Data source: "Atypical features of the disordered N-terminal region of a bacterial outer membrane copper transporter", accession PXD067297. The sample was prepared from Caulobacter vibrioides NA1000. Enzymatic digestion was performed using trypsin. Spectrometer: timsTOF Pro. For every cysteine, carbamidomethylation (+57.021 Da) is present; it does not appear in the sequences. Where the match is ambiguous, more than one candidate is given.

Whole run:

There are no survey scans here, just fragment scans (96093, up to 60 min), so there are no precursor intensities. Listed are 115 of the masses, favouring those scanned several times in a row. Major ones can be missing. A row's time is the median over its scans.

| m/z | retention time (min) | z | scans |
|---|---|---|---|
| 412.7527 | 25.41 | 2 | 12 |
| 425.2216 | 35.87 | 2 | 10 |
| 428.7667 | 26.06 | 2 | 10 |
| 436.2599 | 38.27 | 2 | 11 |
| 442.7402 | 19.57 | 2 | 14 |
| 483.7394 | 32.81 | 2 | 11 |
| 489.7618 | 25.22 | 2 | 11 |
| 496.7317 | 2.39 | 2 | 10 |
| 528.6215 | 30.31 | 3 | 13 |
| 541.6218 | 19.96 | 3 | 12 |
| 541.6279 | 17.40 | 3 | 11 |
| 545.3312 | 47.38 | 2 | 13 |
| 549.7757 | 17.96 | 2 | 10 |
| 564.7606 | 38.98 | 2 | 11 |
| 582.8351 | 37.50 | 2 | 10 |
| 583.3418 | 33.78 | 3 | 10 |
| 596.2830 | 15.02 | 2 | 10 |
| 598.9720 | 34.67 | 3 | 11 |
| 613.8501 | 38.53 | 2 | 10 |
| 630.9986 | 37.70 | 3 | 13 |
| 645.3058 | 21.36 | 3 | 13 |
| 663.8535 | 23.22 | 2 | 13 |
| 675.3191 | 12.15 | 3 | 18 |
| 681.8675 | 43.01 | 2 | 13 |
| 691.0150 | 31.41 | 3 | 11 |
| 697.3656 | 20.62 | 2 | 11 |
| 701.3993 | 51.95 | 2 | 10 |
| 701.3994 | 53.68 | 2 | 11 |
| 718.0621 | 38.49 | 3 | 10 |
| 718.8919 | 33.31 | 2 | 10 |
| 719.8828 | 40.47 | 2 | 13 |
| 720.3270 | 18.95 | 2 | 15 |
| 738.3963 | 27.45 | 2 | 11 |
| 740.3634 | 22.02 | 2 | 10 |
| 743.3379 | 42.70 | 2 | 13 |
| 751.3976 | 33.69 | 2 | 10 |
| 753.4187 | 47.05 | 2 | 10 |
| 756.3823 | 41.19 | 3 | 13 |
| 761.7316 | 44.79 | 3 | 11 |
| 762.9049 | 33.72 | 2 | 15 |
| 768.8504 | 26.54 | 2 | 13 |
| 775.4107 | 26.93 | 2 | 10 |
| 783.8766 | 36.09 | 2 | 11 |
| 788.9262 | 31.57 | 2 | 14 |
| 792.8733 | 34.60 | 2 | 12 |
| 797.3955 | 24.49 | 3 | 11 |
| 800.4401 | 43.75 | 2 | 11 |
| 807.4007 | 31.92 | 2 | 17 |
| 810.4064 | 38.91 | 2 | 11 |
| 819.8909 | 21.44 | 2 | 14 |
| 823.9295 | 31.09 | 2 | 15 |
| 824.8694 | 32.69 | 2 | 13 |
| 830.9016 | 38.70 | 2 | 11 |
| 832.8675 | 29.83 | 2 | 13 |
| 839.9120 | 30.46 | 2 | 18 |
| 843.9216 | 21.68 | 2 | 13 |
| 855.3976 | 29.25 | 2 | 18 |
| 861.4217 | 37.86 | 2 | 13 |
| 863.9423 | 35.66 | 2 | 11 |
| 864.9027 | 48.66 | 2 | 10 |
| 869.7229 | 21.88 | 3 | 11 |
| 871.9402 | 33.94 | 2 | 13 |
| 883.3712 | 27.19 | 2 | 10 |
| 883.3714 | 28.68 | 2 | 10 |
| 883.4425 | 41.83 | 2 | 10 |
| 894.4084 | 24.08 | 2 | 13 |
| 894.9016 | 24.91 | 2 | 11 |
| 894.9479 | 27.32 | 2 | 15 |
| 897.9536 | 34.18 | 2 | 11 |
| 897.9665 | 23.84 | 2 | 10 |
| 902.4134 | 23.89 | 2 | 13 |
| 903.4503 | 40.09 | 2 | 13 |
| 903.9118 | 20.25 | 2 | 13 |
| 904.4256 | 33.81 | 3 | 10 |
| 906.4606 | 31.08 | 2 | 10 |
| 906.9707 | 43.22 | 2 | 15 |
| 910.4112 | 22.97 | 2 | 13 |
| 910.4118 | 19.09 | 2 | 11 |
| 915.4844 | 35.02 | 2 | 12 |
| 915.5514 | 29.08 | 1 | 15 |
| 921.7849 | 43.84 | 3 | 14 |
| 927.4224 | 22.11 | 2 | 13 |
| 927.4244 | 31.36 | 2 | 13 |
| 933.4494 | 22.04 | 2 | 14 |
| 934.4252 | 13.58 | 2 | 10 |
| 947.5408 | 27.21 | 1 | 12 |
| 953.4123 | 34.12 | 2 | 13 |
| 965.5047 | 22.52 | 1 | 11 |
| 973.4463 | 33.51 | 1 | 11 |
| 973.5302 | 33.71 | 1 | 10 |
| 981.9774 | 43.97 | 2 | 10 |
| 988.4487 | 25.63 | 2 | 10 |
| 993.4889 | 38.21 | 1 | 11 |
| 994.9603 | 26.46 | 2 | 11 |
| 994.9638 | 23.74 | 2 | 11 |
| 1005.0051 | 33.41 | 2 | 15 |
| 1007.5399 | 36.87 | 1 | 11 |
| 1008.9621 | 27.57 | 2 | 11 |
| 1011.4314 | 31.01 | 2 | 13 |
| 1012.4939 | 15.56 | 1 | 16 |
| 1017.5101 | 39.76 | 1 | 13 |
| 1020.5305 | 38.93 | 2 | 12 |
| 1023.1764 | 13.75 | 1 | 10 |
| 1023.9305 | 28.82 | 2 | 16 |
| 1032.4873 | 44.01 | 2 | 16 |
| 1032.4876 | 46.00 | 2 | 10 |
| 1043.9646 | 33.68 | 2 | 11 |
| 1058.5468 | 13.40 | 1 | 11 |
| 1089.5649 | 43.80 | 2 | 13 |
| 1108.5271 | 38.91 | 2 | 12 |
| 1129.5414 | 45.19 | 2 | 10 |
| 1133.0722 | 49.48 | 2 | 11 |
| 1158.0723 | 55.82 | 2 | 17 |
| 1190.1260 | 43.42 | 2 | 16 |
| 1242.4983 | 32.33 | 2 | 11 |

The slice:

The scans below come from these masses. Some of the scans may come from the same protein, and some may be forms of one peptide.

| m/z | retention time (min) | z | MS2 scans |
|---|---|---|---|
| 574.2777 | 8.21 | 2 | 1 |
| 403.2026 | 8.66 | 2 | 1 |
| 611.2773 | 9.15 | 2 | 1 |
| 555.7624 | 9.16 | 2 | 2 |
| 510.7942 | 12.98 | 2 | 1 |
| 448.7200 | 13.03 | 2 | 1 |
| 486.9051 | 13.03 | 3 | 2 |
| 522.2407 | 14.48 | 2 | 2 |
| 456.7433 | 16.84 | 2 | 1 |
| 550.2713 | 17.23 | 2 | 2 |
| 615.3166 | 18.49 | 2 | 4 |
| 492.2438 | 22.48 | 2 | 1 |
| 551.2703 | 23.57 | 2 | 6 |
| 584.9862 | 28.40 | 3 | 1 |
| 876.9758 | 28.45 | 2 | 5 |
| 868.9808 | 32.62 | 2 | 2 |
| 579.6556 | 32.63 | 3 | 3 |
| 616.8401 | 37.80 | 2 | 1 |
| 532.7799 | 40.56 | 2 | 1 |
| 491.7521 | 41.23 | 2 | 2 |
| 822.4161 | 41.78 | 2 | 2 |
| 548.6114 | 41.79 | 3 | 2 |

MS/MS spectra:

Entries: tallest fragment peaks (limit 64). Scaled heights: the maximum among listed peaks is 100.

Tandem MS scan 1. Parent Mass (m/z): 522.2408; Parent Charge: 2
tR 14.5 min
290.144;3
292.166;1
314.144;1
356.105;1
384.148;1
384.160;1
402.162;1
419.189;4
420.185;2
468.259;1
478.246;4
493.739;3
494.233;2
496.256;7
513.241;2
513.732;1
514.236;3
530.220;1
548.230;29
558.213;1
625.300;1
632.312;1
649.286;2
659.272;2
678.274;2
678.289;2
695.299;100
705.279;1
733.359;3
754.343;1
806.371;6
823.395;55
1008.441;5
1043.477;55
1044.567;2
Proposed peptide: GYKFEEDR
Estimated confidence: near certain, 99%
Protein: Aldehyde dehydrogenase (CCNA_00424, A0A0H3C6U9)
Fragment matches: 290.144 = y(2), 292.166 = int YK, 402.162 = y(3)-NH3, 419.189 = y(3), 468.259 = a(4), 478.246 = b(4)-H2O, 493.739 = y(7)^2, 496.256 = b(4), 513.241 = p-H2O^2, 513.732 = p-NH3^2, 530.220 = y(4)-H2O, 548.230 = y(4), 625.300 = b(5), 678.274 = y(5)-NH3, 695.299 = y(5), 754.343 = b(6), 806.371 = y(6)-NH3, 823.395 = y(6), 1043.477 = p

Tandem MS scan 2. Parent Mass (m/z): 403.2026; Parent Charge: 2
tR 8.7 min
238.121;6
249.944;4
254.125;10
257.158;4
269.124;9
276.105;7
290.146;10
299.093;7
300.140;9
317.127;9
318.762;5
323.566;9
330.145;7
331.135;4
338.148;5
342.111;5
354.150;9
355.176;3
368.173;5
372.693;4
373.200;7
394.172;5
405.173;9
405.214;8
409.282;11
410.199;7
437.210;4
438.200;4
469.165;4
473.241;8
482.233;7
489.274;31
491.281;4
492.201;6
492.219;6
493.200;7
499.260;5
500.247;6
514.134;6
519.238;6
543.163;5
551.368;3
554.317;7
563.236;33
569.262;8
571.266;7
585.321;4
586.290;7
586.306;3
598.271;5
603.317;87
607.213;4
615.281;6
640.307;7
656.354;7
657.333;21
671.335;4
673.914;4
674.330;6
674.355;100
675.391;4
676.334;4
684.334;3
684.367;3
Proposed peptide: MANSQVR
Estimated confidence: very likely, 85%
Alternative assignments: anything else (long shot, 15%)
Protein: Glycosyltransferase (CCNA_00466, A0A0H3C5G9)
Fragment matches: 257.158 = y(2)-NH3, 317.127 = b(3), 489.274 = y(4), 585.321 = y(5)-H2O, 586.290 = y(5)-NH3, 603.317 = y(5), 656.354 = y(6)-H2O, 657.333 = y(6)-NH3, 674.355 = y(6)

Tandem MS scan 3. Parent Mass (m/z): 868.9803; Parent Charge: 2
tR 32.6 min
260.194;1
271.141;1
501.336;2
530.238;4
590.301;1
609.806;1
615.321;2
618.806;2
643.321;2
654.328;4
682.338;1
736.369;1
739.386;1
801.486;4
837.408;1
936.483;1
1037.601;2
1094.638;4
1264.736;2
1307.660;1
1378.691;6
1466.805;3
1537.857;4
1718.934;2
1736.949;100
Proposed peptide: AQAAMGIGHVQTAAAVLK
Estimated confidence: near certain, 99%
Protein: Aldehyde dehydrogenase (CCNA_00424, A0A0H3C6U9)
Fragment matches: 260.194 = y(2), 271.141 = b(3), 501.336 = y(5), 530.238 = b(6), 609.806 = b(13)-H2O^2, 618.806 = b(13)^2, 643.321 = b(7), 654.328 = b(14)^2, 682.338 = b(8)-H2O, 739.386 = b(16)^2, 801.486 = y(8), 837.408 = b(9), 936.483 = b(10), 1037.601 = y(10), 1094.638 = y(11), 1264.736 = y(13), 1307.660 = b(14), 1378.691 = b(15), 1466.805 = y(15), 1537.857 = y(16), 1736.949 = p

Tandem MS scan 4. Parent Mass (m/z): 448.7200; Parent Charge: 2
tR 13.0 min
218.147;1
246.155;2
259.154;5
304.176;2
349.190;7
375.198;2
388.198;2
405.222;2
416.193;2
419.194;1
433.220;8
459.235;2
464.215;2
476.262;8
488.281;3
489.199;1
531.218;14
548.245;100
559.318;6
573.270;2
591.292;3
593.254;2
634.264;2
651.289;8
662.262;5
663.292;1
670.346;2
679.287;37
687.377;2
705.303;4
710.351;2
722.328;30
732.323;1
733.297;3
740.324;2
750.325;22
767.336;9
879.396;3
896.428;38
Proposed peptide: RFEDMAK
Estimated confidence: near certain, 99%
Protein: Aldehyde dehydrogenase (CCNA_00424, A0A0H3C6U9)
Fragment matches: 218.147 = y(2), 304.176 = b(2), 349.190 = y(3), 405.222 = a(3), 416.193 = b(3)-NH3, 433.220 = b(3), 464.215 = y(4), 531.218 = b(4)-NH3, 548.245 = b(4), 593.254 = y(5), 651.289 = a(5), 662.262 = b(5)-NH3, 679.287 = b(5), 722.328 = y(6)-H2O, 732.323 = b(6)-H2O, 733.297 = b(6)-NH3, 740.324 = y(6), 750.325 = b(6), 896.428 = p

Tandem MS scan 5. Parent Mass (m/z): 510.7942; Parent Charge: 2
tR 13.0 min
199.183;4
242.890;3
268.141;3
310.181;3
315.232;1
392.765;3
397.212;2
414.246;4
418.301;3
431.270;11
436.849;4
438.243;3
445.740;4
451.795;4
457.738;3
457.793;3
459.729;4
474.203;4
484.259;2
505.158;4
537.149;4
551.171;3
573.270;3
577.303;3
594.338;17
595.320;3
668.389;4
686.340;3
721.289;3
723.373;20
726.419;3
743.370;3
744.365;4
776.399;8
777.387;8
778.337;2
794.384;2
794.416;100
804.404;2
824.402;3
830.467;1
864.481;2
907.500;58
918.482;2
Proposed peptide: IIAEYQKR
Estimated confidence: near certain, 99%
Protein: Aldehyde dehydrogenase (CCNA_00424, A0A0H3C6U9)
Fragment matches: 199.183 = a(2), 414.246 = y(3)-NH3, 431.270 = y(3), 445.740 = y(7)-NH3^2, 577.303 = y(4)-NH3, 594.338 = y(4), 723.373 = y(5), 776.399 = y(6)-H2O, 777.387 = y(6)-NH3, 794.416 = y(6), 907.500 = y(7)

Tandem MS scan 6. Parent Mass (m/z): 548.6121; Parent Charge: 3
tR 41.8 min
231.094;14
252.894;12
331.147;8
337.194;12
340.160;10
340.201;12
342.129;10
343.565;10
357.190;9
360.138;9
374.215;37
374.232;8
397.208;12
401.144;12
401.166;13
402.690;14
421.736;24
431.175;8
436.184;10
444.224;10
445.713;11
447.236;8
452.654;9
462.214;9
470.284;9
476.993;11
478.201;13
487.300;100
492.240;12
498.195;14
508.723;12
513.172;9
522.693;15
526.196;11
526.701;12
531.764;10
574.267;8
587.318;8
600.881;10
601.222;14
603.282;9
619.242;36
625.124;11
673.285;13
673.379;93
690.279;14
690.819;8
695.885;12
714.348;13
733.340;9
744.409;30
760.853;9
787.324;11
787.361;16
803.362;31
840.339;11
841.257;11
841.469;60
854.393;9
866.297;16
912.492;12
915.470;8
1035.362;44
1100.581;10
Proposed peptide: AITEEMGAPAWLAQR
Estimated confidence: near certain, 99%
Protein: Aldehyde dehydrogenase (CCNA_00424, A0A0H3C6U9)
Fragment matches: 337.194 = y(5)^2, 342.129 = int TEE-H2O, 357.190 = y(3)-NH3, 360.138 = int TEE, 374.215 = y(3), 397.208 = b(4)-H2O, 487.300 = y(4), 673.379 = y(5), 744.409 = y(6), 803.362 = b(8), 841.469 = y(7)

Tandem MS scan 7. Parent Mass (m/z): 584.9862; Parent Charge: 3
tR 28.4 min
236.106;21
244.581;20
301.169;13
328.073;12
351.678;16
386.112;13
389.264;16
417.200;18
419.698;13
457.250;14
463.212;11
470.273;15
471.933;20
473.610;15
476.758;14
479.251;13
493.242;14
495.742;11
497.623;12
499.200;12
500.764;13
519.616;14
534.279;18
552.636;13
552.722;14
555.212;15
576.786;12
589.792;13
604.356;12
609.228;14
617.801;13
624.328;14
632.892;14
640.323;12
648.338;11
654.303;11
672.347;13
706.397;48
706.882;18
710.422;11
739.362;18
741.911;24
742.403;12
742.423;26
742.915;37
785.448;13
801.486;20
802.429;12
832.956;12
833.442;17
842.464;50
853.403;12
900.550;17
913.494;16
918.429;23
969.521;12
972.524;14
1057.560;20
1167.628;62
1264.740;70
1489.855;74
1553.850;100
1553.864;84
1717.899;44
Relative to scan 3, the neutral mass is about 15.99 Da heavier. Shared peaks include that scan's y(8) and y(13). Moved by the same mass: scan 3's b(9) to 853.403, y(16) to 1553.850.
Proposed peptide: AQAAM[Oxidation]GIGHVQTAAAVLK
Estimated confidence: very likely, 90%
Protein: Aldehyde dehydrogenase (CCNA_00424, A0A0H3C6U9)
Fragment matches: 617.801 = b(13)-H2O^2, 706.397 = y(14)^2, 741.911 = y(15)^2, 801.486 = y(8), 853.403 = b(9), 900.550 = y(9), 1264.740 = y(13), 1489.855 = y(16)-CH4SO, 1553.850 = y(16)

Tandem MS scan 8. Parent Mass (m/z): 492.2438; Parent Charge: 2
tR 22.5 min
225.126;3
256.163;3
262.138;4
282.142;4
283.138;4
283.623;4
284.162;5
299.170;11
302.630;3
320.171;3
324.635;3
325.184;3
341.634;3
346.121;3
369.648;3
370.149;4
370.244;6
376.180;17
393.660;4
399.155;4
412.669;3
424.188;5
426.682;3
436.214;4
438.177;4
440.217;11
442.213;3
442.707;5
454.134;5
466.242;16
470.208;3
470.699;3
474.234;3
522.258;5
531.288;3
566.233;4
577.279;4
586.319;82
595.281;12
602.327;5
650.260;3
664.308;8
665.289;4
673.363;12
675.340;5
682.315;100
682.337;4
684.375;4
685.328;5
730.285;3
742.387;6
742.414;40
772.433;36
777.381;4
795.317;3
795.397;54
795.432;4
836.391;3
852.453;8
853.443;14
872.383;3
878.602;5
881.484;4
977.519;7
Proposed peptide: STLSEFGSR
Estimated confidence: near certain, 99%
Protein: Glycosyltransferase (CCNA_00466, A0A0H3C5G9)
Fragment matches: 284.162 = b(3)-H2O, 440.217 = y(8)-NH3^2, 466.242 = y(4), 577.279 = y(5)-H2O, 595.281 = y(5), 664.308 = y(6)-H2O, 665.289 = y(6)-NH3, 682.315 = y(6), 777.381 = y(7)-H2O, 795.397 = y(7)

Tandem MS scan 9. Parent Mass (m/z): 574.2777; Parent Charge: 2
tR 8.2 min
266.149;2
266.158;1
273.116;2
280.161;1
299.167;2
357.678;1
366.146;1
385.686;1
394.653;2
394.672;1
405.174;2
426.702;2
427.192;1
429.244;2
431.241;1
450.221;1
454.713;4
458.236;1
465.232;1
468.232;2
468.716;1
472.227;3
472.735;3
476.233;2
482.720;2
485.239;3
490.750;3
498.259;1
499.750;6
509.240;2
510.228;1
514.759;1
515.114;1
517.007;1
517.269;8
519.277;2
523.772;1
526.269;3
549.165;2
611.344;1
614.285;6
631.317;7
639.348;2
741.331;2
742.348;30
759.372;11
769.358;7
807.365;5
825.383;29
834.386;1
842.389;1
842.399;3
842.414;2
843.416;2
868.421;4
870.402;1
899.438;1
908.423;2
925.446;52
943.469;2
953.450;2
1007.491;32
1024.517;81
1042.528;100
Proposed peptide: unknown

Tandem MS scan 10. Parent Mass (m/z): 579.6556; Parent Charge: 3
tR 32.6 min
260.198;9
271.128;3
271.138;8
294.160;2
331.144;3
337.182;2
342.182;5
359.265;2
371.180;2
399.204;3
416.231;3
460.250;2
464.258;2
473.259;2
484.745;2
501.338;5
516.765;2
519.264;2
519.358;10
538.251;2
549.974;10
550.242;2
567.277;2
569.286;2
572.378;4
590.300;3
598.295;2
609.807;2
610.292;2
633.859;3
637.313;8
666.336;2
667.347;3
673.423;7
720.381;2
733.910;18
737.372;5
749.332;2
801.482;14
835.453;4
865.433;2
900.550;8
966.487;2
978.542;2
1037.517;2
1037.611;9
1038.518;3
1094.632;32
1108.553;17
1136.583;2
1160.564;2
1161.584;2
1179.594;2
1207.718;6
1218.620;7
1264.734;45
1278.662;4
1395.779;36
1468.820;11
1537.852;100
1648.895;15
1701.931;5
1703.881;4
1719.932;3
Same neutral mass as scan 3, at another charge and at about the same time. The peaks in common include that scan's b(3), y(2), y(5), y(8), y(10), y(11), y(13) and y(16).
Proposed peptide: AQAAMGIGHVQTAAAVLK
Estimated confidence: near certain, 99%
Protein: Aldehyde dehydrogenase (CCNA_00424, A0A0H3C6U9)
Fragment matches: 260.198 = y(2), 271.138 = b(3), 331.144 = int AAMG, 342.182 = b(4), 359.265 = y(3), 501.338 = y(5), 572.378 = y(6), 609.807 = b(13)-H2O^2, 610.292 = b(13)-NH3^2, 673.423 = y(7), 733.910 = y(15)^2, 801.482 = y(8), 900.550 = y(9), 1037.611 = y(10), 1094.632 = y(11), 1207.718 = y(12), 1264.734 = y(13), 1395.779 = y(14), 1537.852 = y(16), 1648.895 = y(17)-NH3

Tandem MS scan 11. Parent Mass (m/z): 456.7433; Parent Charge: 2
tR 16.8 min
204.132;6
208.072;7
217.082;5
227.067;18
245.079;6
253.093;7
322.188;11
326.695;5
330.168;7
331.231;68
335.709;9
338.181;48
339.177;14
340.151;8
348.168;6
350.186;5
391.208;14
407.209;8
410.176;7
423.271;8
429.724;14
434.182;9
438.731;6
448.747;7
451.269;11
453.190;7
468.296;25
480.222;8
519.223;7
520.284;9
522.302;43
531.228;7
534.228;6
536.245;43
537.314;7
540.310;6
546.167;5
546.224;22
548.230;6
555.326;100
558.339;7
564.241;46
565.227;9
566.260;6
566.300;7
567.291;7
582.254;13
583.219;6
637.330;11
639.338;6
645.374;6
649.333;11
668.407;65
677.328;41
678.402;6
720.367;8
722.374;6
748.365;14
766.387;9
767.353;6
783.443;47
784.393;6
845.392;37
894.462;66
Proposed peptide: EDLSHLAK
Estimated confidence: near certain, 99%
Protein: Glycosyltransferase (CCNA_00466, A0A0H3C5G9)
Fragment matches: 217.082 = a(2), 227.067 = b(2)-H2O, 245.079 = b(2), 322.188 = int HLA, 330.168 = a(3), 331.231 = y(3), 338.181 = int LSH, 340.151 = b(3)-H2O, 348.168 = b(6)^2, 451.269 = y(4)-NH3, 468.296 = y(4), 537.314 = y(5)-H2O, 555.326 = y(5), 564.241 = b(5)-H2O, 582.254 = b(5), 668.407 = y(6), 677.328 = b(6)-H2O, 748.365 = b(7)-H2O, 766.387 = b(7), 783.443 = y(7)

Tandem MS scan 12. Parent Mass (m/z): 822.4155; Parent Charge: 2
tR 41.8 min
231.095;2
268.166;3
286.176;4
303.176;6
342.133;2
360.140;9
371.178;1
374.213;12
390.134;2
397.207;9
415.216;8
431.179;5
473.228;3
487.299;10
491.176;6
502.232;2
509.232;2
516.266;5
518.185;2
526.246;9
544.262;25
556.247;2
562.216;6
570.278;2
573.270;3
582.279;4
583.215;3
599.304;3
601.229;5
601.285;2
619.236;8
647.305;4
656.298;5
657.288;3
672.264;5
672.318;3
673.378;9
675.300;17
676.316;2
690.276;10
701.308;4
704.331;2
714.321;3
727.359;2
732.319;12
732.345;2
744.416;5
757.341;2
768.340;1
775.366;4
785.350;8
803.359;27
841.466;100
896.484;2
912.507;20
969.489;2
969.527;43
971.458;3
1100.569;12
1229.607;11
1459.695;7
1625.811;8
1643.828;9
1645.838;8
Same neutral mass as scan 6, at another charge and at about the same time. Shared peaks include scan 6's b(8), y(3), y(4), y(5), y(6) and y(7).
Proposed peptide: AITEEMGAPAWLAQR
Estimated confidence: near certain, 99%
Protein: Aldehyde dehydrogenase (CCNA_00424, A0A0H3C6U9)
Fragment matches: 231.095 = int TE, 268.166 = b(3)-H2O, 286.176 = b(3), 303.176 = y(2), 360.140 = int TEE, 374.213 = y(3), 390.134 = int EEM, 397.207 = b(4)-H2O, 415.216 = b(4), 487.299 = y(4), 516.266 = a(5), 526.246 = b(5)-H2O, 544.262 = b(5), 647.305 = a(6), 657.288 = b(6)-H2O, 673.378 = y(5), 675.300 = b(6), 704.331 = a(7), 714.321 = b(7)-H2O, 732.319 = b(7), 744.416 = y(6), 775.366 = a(8), 785.350 = b(8)-H2O, 803.359 = b(8), 841.466 = y(7), 912.507 = y(8), 969.527 = y(9), 971.458 = b(10), 1100.569 = y(10), 1229.607 = y(11), 1459.695 = y(13), 1643.828 = p

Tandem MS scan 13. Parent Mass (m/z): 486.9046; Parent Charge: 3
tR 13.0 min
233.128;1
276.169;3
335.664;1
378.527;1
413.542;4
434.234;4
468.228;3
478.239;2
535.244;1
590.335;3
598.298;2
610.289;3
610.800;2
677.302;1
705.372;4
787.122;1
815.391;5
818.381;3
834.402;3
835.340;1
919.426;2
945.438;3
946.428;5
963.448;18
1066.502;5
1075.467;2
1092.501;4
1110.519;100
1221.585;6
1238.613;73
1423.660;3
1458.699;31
Compared with scan 1, this peptide measures about 415.22 Da heavier. Moved by the same mass: that scan's y(2) to 705.372 (y(6) here), y(3) to 834.402 (y(7) here), y(4) to 963.448 (y(8) here), y(5) to 1110.519 (y(9) here), y(6) to 1238.613 (y(10) here).
Proposed peptide: GYKFEEDRGTTR
Estimated confidence: near certain, 99%
Protein: Aldehyde dehydrogenase (CCNA_00424, A0A0H3C6U9)
Fragment matches: 276.169 = y(2), 413.542 = y(10)^3, 434.234 = y(4), 478.239 = b(4)-H2O, 590.335 = y(5), 610.800 = y(10)-H2O^2, 705.372 = y(6), 834.402 = y(7), 945.438 = y(8)-H2O, 946.428 = y(8)-NH3, 963.448 = y(8), 1092.501 = y(9)-H2O, 1110.519 = y(9), 1221.585 = y(10)-NH3, 1238.613 = y(10), 1458.699 = p

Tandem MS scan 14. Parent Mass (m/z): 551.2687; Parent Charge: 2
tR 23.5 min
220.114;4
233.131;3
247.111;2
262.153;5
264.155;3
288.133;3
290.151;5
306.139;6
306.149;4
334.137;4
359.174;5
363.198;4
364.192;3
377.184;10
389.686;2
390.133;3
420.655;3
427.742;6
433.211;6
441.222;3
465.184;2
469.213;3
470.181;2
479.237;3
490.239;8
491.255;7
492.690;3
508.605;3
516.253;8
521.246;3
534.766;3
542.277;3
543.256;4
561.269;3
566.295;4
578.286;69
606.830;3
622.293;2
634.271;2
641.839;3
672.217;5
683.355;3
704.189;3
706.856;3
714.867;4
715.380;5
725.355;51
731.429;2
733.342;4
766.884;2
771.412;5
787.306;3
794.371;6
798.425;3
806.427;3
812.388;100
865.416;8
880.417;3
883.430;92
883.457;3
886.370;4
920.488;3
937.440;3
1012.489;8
Proposed peptide: AFASFSQTSR
Estimated confidence: near certain, 99%
Protein: Aldehyde dehydrogenase (CCNA_00424, A0A0H3C6U9)
Fragment matches: 262.153 = y(2), 290.151 = b(3), 359.174 = b(4)-H2O, 363.198 = y(3), 377.184 = b(4), 433.211 = y(8)-H2O^2, 491.255 = y(4), 561.269 = y(5)-NH3, 578.286 = y(5), 725.355 = y(6), 794.371 = y(7)-H2O, 812.388 = y(7), 865.416 = y(8)-H2O, 883.430 = y(8), 1012.489 = y(9)-H2O

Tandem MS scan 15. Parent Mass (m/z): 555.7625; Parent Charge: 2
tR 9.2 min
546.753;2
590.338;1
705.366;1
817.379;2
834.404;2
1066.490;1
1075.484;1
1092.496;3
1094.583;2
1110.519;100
Relative to scan 13, this peptide measures about 348.18 Da lighter. Shared peaks include that scan's y(5), y(6) and y(7).
Proposed peptide: FEEDRGTTR
Estimated confidence: very likely, 90%
Protein: Aldehyde dehydrogenase (CCNA_00424, A0A0H3C6U9)
Fragment matches: 546.753 = p-H2O^2, 590.338 = y(5), 705.366 = y(6), 817.379 = y(7)-NH3, 834.404 = y(7), 1110.519 = p

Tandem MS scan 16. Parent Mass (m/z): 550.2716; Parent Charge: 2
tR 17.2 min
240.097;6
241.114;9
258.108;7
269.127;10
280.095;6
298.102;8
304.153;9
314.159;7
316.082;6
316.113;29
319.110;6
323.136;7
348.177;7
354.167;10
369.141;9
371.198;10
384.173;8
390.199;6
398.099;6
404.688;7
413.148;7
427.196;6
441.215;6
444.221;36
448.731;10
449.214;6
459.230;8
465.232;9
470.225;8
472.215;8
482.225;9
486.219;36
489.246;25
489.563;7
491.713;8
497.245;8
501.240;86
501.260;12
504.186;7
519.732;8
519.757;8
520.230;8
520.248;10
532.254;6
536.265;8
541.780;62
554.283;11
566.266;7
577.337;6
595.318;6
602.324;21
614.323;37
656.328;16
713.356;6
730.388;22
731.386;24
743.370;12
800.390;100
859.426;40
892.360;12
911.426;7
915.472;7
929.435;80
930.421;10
Proposed peptide: AVEGELGPDGR
Estimated confidence: near certain, 99%
Protein: Acetyltransferase (CCNA_00120, A0A0H3C608)
Fragment matches: 298.102 = int EGE-H2O, 316.113 = int EGE, 427.196 = y(4)-NH3, 444.221 = y(4), 486.219 = b(5), 501.240 = y(5), 614.323 = y(6), 656.328 = b(7), 743.370 = y(7), 800.390 = y(8), 911.426 = y(9)-H2O, 929.435 = y(9)

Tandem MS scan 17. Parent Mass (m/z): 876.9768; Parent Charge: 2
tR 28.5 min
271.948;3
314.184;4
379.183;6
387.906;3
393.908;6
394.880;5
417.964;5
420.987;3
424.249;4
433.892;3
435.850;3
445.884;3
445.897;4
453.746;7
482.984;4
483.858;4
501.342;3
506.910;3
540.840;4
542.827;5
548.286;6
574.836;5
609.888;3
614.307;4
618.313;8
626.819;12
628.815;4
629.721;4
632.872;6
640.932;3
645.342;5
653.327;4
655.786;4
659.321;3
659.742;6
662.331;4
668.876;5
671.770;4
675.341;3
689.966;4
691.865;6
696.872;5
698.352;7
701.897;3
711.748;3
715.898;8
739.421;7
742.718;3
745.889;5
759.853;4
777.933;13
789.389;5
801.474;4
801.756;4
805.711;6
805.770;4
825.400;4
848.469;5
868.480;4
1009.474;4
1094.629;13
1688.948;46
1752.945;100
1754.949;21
Compared with scan 3, the neutral mass is about 15.99 Da heavier. Recurring here: scan 3's y(5), y(8) and y(11). Moved by the same mass, divided by the ion's charge: that scan's b(7) to 659.321, b(14)^2 to 662.331.
Proposed peptide: AQAAM[Oxidation]GIGHVQTAAAVLK
Estimated confidence: very likely, 90%
Protein: Aldehyde dehydrogenase (CCNA_00424, A0A0H3C6U9)
Fragment matches: 501.342 = y(5), 626.819 = b(13)^2, 632.872 = y(13)^2, 653.327 = b(14)-H2O^2, 659.321 = b(7), 662.331 = b(14)^2, 801.474 = y(8), 1094.629 = y(11), 1752.945 = p

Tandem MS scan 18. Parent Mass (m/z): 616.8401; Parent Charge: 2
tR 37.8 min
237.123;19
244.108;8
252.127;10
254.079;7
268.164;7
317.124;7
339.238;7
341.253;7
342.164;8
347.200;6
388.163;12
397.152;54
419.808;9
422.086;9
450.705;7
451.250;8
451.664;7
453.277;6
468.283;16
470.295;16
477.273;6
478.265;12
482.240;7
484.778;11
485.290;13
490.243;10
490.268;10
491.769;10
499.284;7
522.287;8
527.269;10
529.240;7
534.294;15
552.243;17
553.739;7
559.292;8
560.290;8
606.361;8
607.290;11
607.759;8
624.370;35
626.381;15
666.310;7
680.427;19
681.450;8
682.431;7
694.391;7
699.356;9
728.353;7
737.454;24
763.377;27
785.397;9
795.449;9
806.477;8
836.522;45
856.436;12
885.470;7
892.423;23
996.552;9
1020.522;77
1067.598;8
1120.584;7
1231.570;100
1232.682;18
Proposed peptide: IVKEPIGVCAF
Estimated confidence: near certain, 99%
Protein: Aldehyde dehydrogenase (CCNA_00424, A0A0H3C6U9)
Fragment matches: 237.123 = y(2), 268.164 = int PIG, 317.124 = int GVC, 341.253 = b(3), 388.163 = int GVCA, 397.152 = y(3), 468.283 = int KEPI, 470.295 = b(4), 490.268 = b(9)-NH3^2, 534.294 = b(10)^2, 560.290 = y(10)^2, 680.427 = b(6), 737.454 = b(7), 763.377 = y(7), 836.522 = b(8), 892.423 = y(8), 996.552 = b(9), 1020.522 = y(9), 1067.598 = b(10)

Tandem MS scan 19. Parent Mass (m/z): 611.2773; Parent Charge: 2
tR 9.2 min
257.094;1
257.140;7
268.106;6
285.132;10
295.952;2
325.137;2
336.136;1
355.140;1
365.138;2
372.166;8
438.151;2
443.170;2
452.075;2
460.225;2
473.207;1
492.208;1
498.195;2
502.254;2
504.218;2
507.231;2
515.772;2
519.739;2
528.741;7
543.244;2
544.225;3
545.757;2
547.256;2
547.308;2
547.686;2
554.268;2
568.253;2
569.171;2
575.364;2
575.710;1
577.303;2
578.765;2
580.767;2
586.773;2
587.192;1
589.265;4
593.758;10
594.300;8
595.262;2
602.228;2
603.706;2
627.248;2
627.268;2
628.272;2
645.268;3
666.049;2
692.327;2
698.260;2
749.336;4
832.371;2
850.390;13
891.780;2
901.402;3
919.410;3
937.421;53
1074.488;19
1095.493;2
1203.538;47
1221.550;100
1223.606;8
Proposed peptide: FHSTGDTETAR
Estimated confidence: near certain, 99%
Protein: Glycosyltransferase (CCNA_00466, A0A0H3C5G9)
Fragment matches: 257.140 = a(2), 285.132 = b(2), 372.166 = b(3), 473.207 = b(4), 528.741 = y(10)-H2O^2, 577.303 = y(5), 627.248 = b(6)-H2O, 645.268 = b(6), 692.327 = y(6), 749.336 = y(7), 832.371 = y(8)-H2O, 850.390 = y(8), 919.410 = y(9)-H2O, 937.421 = y(9), 1074.488 = y(10), 1221.550 = p

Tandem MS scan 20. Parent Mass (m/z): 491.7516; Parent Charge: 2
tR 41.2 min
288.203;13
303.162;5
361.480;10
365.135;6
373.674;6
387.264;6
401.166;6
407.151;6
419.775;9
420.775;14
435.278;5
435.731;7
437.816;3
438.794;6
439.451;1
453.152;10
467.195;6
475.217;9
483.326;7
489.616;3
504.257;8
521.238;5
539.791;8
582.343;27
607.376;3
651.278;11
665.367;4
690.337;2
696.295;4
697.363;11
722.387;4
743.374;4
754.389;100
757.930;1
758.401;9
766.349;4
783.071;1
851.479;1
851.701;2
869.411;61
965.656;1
Proposed peptide: LDGDFFLR
Estimated confidence: near certain, 99%
Protein: Glycosyltransferase (CCNA_00466, A0A0H3C5G9)
Fragment matches: 288.203 = y(2), 401.166 = b(4), 435.278 = y(3), 467.195 = int GDFF, 582.343 = y(4), 697.363 = y(5), 754.389 = y(6), 869.411 = y(7)

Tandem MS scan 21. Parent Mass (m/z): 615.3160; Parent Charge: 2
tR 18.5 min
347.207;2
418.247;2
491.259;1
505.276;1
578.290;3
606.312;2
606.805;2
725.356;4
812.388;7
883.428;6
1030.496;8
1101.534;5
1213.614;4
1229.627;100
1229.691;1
Compared with scan 14, this peptide measures about 128.09 Da heavier. The peaks in common include that scan's y(4), y(5), y(6), y(7) and y(8). Shifted by that mass: that scan's b(3) to 418.247 (b(4) here), b(4) to 505.276 (b(5) here).
Proposed peptide: KAFASFSQTSR
Estimated confidence: near certain, 99%
Protein: Aldehyde dehydrogenase (CCNA_00424, A0A0H3C6U9)
Fragment matches: 347.207 = b(3), 418.247 = b(4), 491.259 = y(4), 505.276 = b(5), 578.290 = y(5), 606.312 = p-H2O^2, 606.805 = p-NH3^2, 725.356 = y(6), 812.388 = y(7), 883.428 = y(8), 1030.496 = y(9), 1101.534 = y(10), 1229.627 = p

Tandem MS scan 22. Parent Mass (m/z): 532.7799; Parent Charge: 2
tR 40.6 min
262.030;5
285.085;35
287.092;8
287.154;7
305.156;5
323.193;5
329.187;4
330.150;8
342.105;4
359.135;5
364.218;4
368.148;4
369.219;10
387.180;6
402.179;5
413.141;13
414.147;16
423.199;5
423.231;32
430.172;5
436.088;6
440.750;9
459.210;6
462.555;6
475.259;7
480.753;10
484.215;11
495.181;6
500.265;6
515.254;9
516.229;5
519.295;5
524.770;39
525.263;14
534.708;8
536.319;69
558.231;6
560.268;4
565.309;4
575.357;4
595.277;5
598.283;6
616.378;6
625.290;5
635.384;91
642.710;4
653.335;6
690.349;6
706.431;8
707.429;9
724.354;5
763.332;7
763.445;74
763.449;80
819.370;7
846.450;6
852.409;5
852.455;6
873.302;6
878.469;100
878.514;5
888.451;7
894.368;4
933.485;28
Proposed peptide: WDGAVLTFR
Estimated confidence: near certain, 99%
Protein: Acetyltransferase (CCNA_00120, A0A0H3C608)
Fragment matches: 305.156 = y(2)-NH3, 359.135 = b(3), 402.179 = a(4), 423.231 = y(3), 430.172 = b(4), 519.295 = y(4)-NH3, 536.319 = y(4), 635.384 = y(5), 706.431 = y(6), 763.445 = y(7), 878.469 = y(8)

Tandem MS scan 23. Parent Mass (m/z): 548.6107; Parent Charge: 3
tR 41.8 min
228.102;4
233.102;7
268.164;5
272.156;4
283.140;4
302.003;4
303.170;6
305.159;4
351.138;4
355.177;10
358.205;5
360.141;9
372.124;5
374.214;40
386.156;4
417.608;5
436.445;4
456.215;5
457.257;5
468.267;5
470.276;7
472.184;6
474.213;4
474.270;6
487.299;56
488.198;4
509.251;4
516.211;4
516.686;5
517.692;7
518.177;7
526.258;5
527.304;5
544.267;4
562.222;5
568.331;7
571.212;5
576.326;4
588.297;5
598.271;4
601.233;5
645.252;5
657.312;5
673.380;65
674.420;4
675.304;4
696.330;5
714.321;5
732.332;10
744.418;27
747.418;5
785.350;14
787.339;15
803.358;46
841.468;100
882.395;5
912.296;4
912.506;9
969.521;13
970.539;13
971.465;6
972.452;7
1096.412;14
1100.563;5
The same precursor as scan 6 and at about the same time. Recurring here: scan 6's b(8), y(3), y(4), y(5), y(6) and y(7).
Proposed peptide: AITEEMGAPAWLAQR
Estimated confidence: near certain, 99%
Protein: Aldehyde dehydrogenase (CCNA_00424, A0A0H3C6U9)
Fragment matches: 268.164 = b(3)-H2O, 355.177 = int PAW, 360.141 = int TEE, 374.214 = y(3), 470.276 = y(4)-NH3, 487.299 = y(4), 526.258 = b(5)-H2O, 544.267 = b(5), 673.380 = y(5), 675.304 = b(6), 714.321 = b(7)-H2O, 732.332 = b(7), 744.418 = y(6), 785.350 = b(8)-H2O, 803.358 = b(8), 841.468 = y(7), 882.395 = b(9)-H2O, 912.506 = y(8), 969.521 = y(9), 971.465 = b(10), 1100.563 = y(10)

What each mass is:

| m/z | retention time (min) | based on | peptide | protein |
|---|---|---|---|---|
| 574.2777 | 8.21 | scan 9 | no label | - |
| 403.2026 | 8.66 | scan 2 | MANSQVR | Glycosyltransferase (A0A0H3C5G9) |
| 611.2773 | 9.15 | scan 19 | FHSTGDTETAR | Glycosyltransferase (A0A0H3C5G9) |
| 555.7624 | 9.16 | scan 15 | FEEDRGTTR | Aldehyde dehydrogenase (A0A0H3C6U9) |
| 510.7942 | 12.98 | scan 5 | IIAEYQKR | Aldehyde dehydrogenase (A0A0H3C6U9) |
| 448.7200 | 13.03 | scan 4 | RFEDMAK | Aldehyde dehydrogenase (A0A0H3C6U9) |
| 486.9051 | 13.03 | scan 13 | GYKFEEDRGTTR | Aldehyde dehydrogenase (A0A0H3C6U9) |
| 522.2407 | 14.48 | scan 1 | GYKFEEDR | Aldehyde dehydrogenase (A0A0H3C6U9) |
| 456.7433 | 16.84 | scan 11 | EDLSHLAK | Glycosyltransferase (A0A0H3C5G9) |
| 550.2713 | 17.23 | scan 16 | AVEGELGPDGR | Acetyltransferase (A0A0H3C608) |
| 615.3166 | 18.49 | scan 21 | KAFASFSQTSR | Aldehyde dehydrogenase (A0A0H3C6U9) |
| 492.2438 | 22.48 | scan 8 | STLSEFGSR | Glycosyltransferase (A0A0H3C5G9) |
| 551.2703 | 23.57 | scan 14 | AFASFSQTSR | Aldehyde dehydrogenase (A0A0H3C6U9) |
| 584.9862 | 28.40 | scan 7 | AQAAM[Oxidation]GIGHVQTAAAVLK | Aldehyde dehydrogenase (A0A0H3C6U9) |
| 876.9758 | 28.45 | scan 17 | AQAAM[Oxidation]GIGHVQTAAAVLK | Aldehyde dehydrogenase (A0A0H3C6U9) |
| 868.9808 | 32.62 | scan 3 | AQAAMGIGHVQTAAAVLK | Aldehyde dehydrogenase (A0A0H3C6U9) |
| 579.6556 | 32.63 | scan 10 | AQAAMGIGHVQTAAAVLK | Aldehyde dehydrogenase (A0A0H3C6U9) |
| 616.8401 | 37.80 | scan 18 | IVKEPIGVCAF | Aldehyde dehydrogenase (A0A0H3C6U9) |
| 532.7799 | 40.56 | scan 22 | WDGAVLTFR | Acetyltransferase (A0A0H3C608) |
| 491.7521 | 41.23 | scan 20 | LDGDFFLR | Glycosyltransferase (A0A0H3C5G9) |
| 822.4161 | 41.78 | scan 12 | AITEEMGAPAWLAQR | Aldehyde dehydrogenase (A0A0H3C6U9) |
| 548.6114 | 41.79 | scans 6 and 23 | AITEEMGAPAWLAQR | Aldehyde dehydrogenase (A0A0H3C6U9) |

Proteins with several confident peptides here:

- Scans 1, 3, 4, 5, 6, 7, 10, 12, 13, 14, 15, 17, 18, 21 and 23: 10 peptides of Aldehyde dehydrogenase (CCNA_00424, A0A0H3C6U9). These scans cover residues 53-63 and 73-142 of its 479 residues.
- Scans 2, 8, 11, 19 and 20: 5 peptides of Glycosyltransferase (CCNA_00466, A0A0H3C5G9). These scans cover residues 74-81, 137-147, 276-283, 296-302 and 374-382 of its 414 residues.
- Scans 16 and 22: 2 peptides of Acetyltransferase (CCNA_00120, A0A0H3C608). These scans cover residues 37-47 and 162-170 of its 172 residues.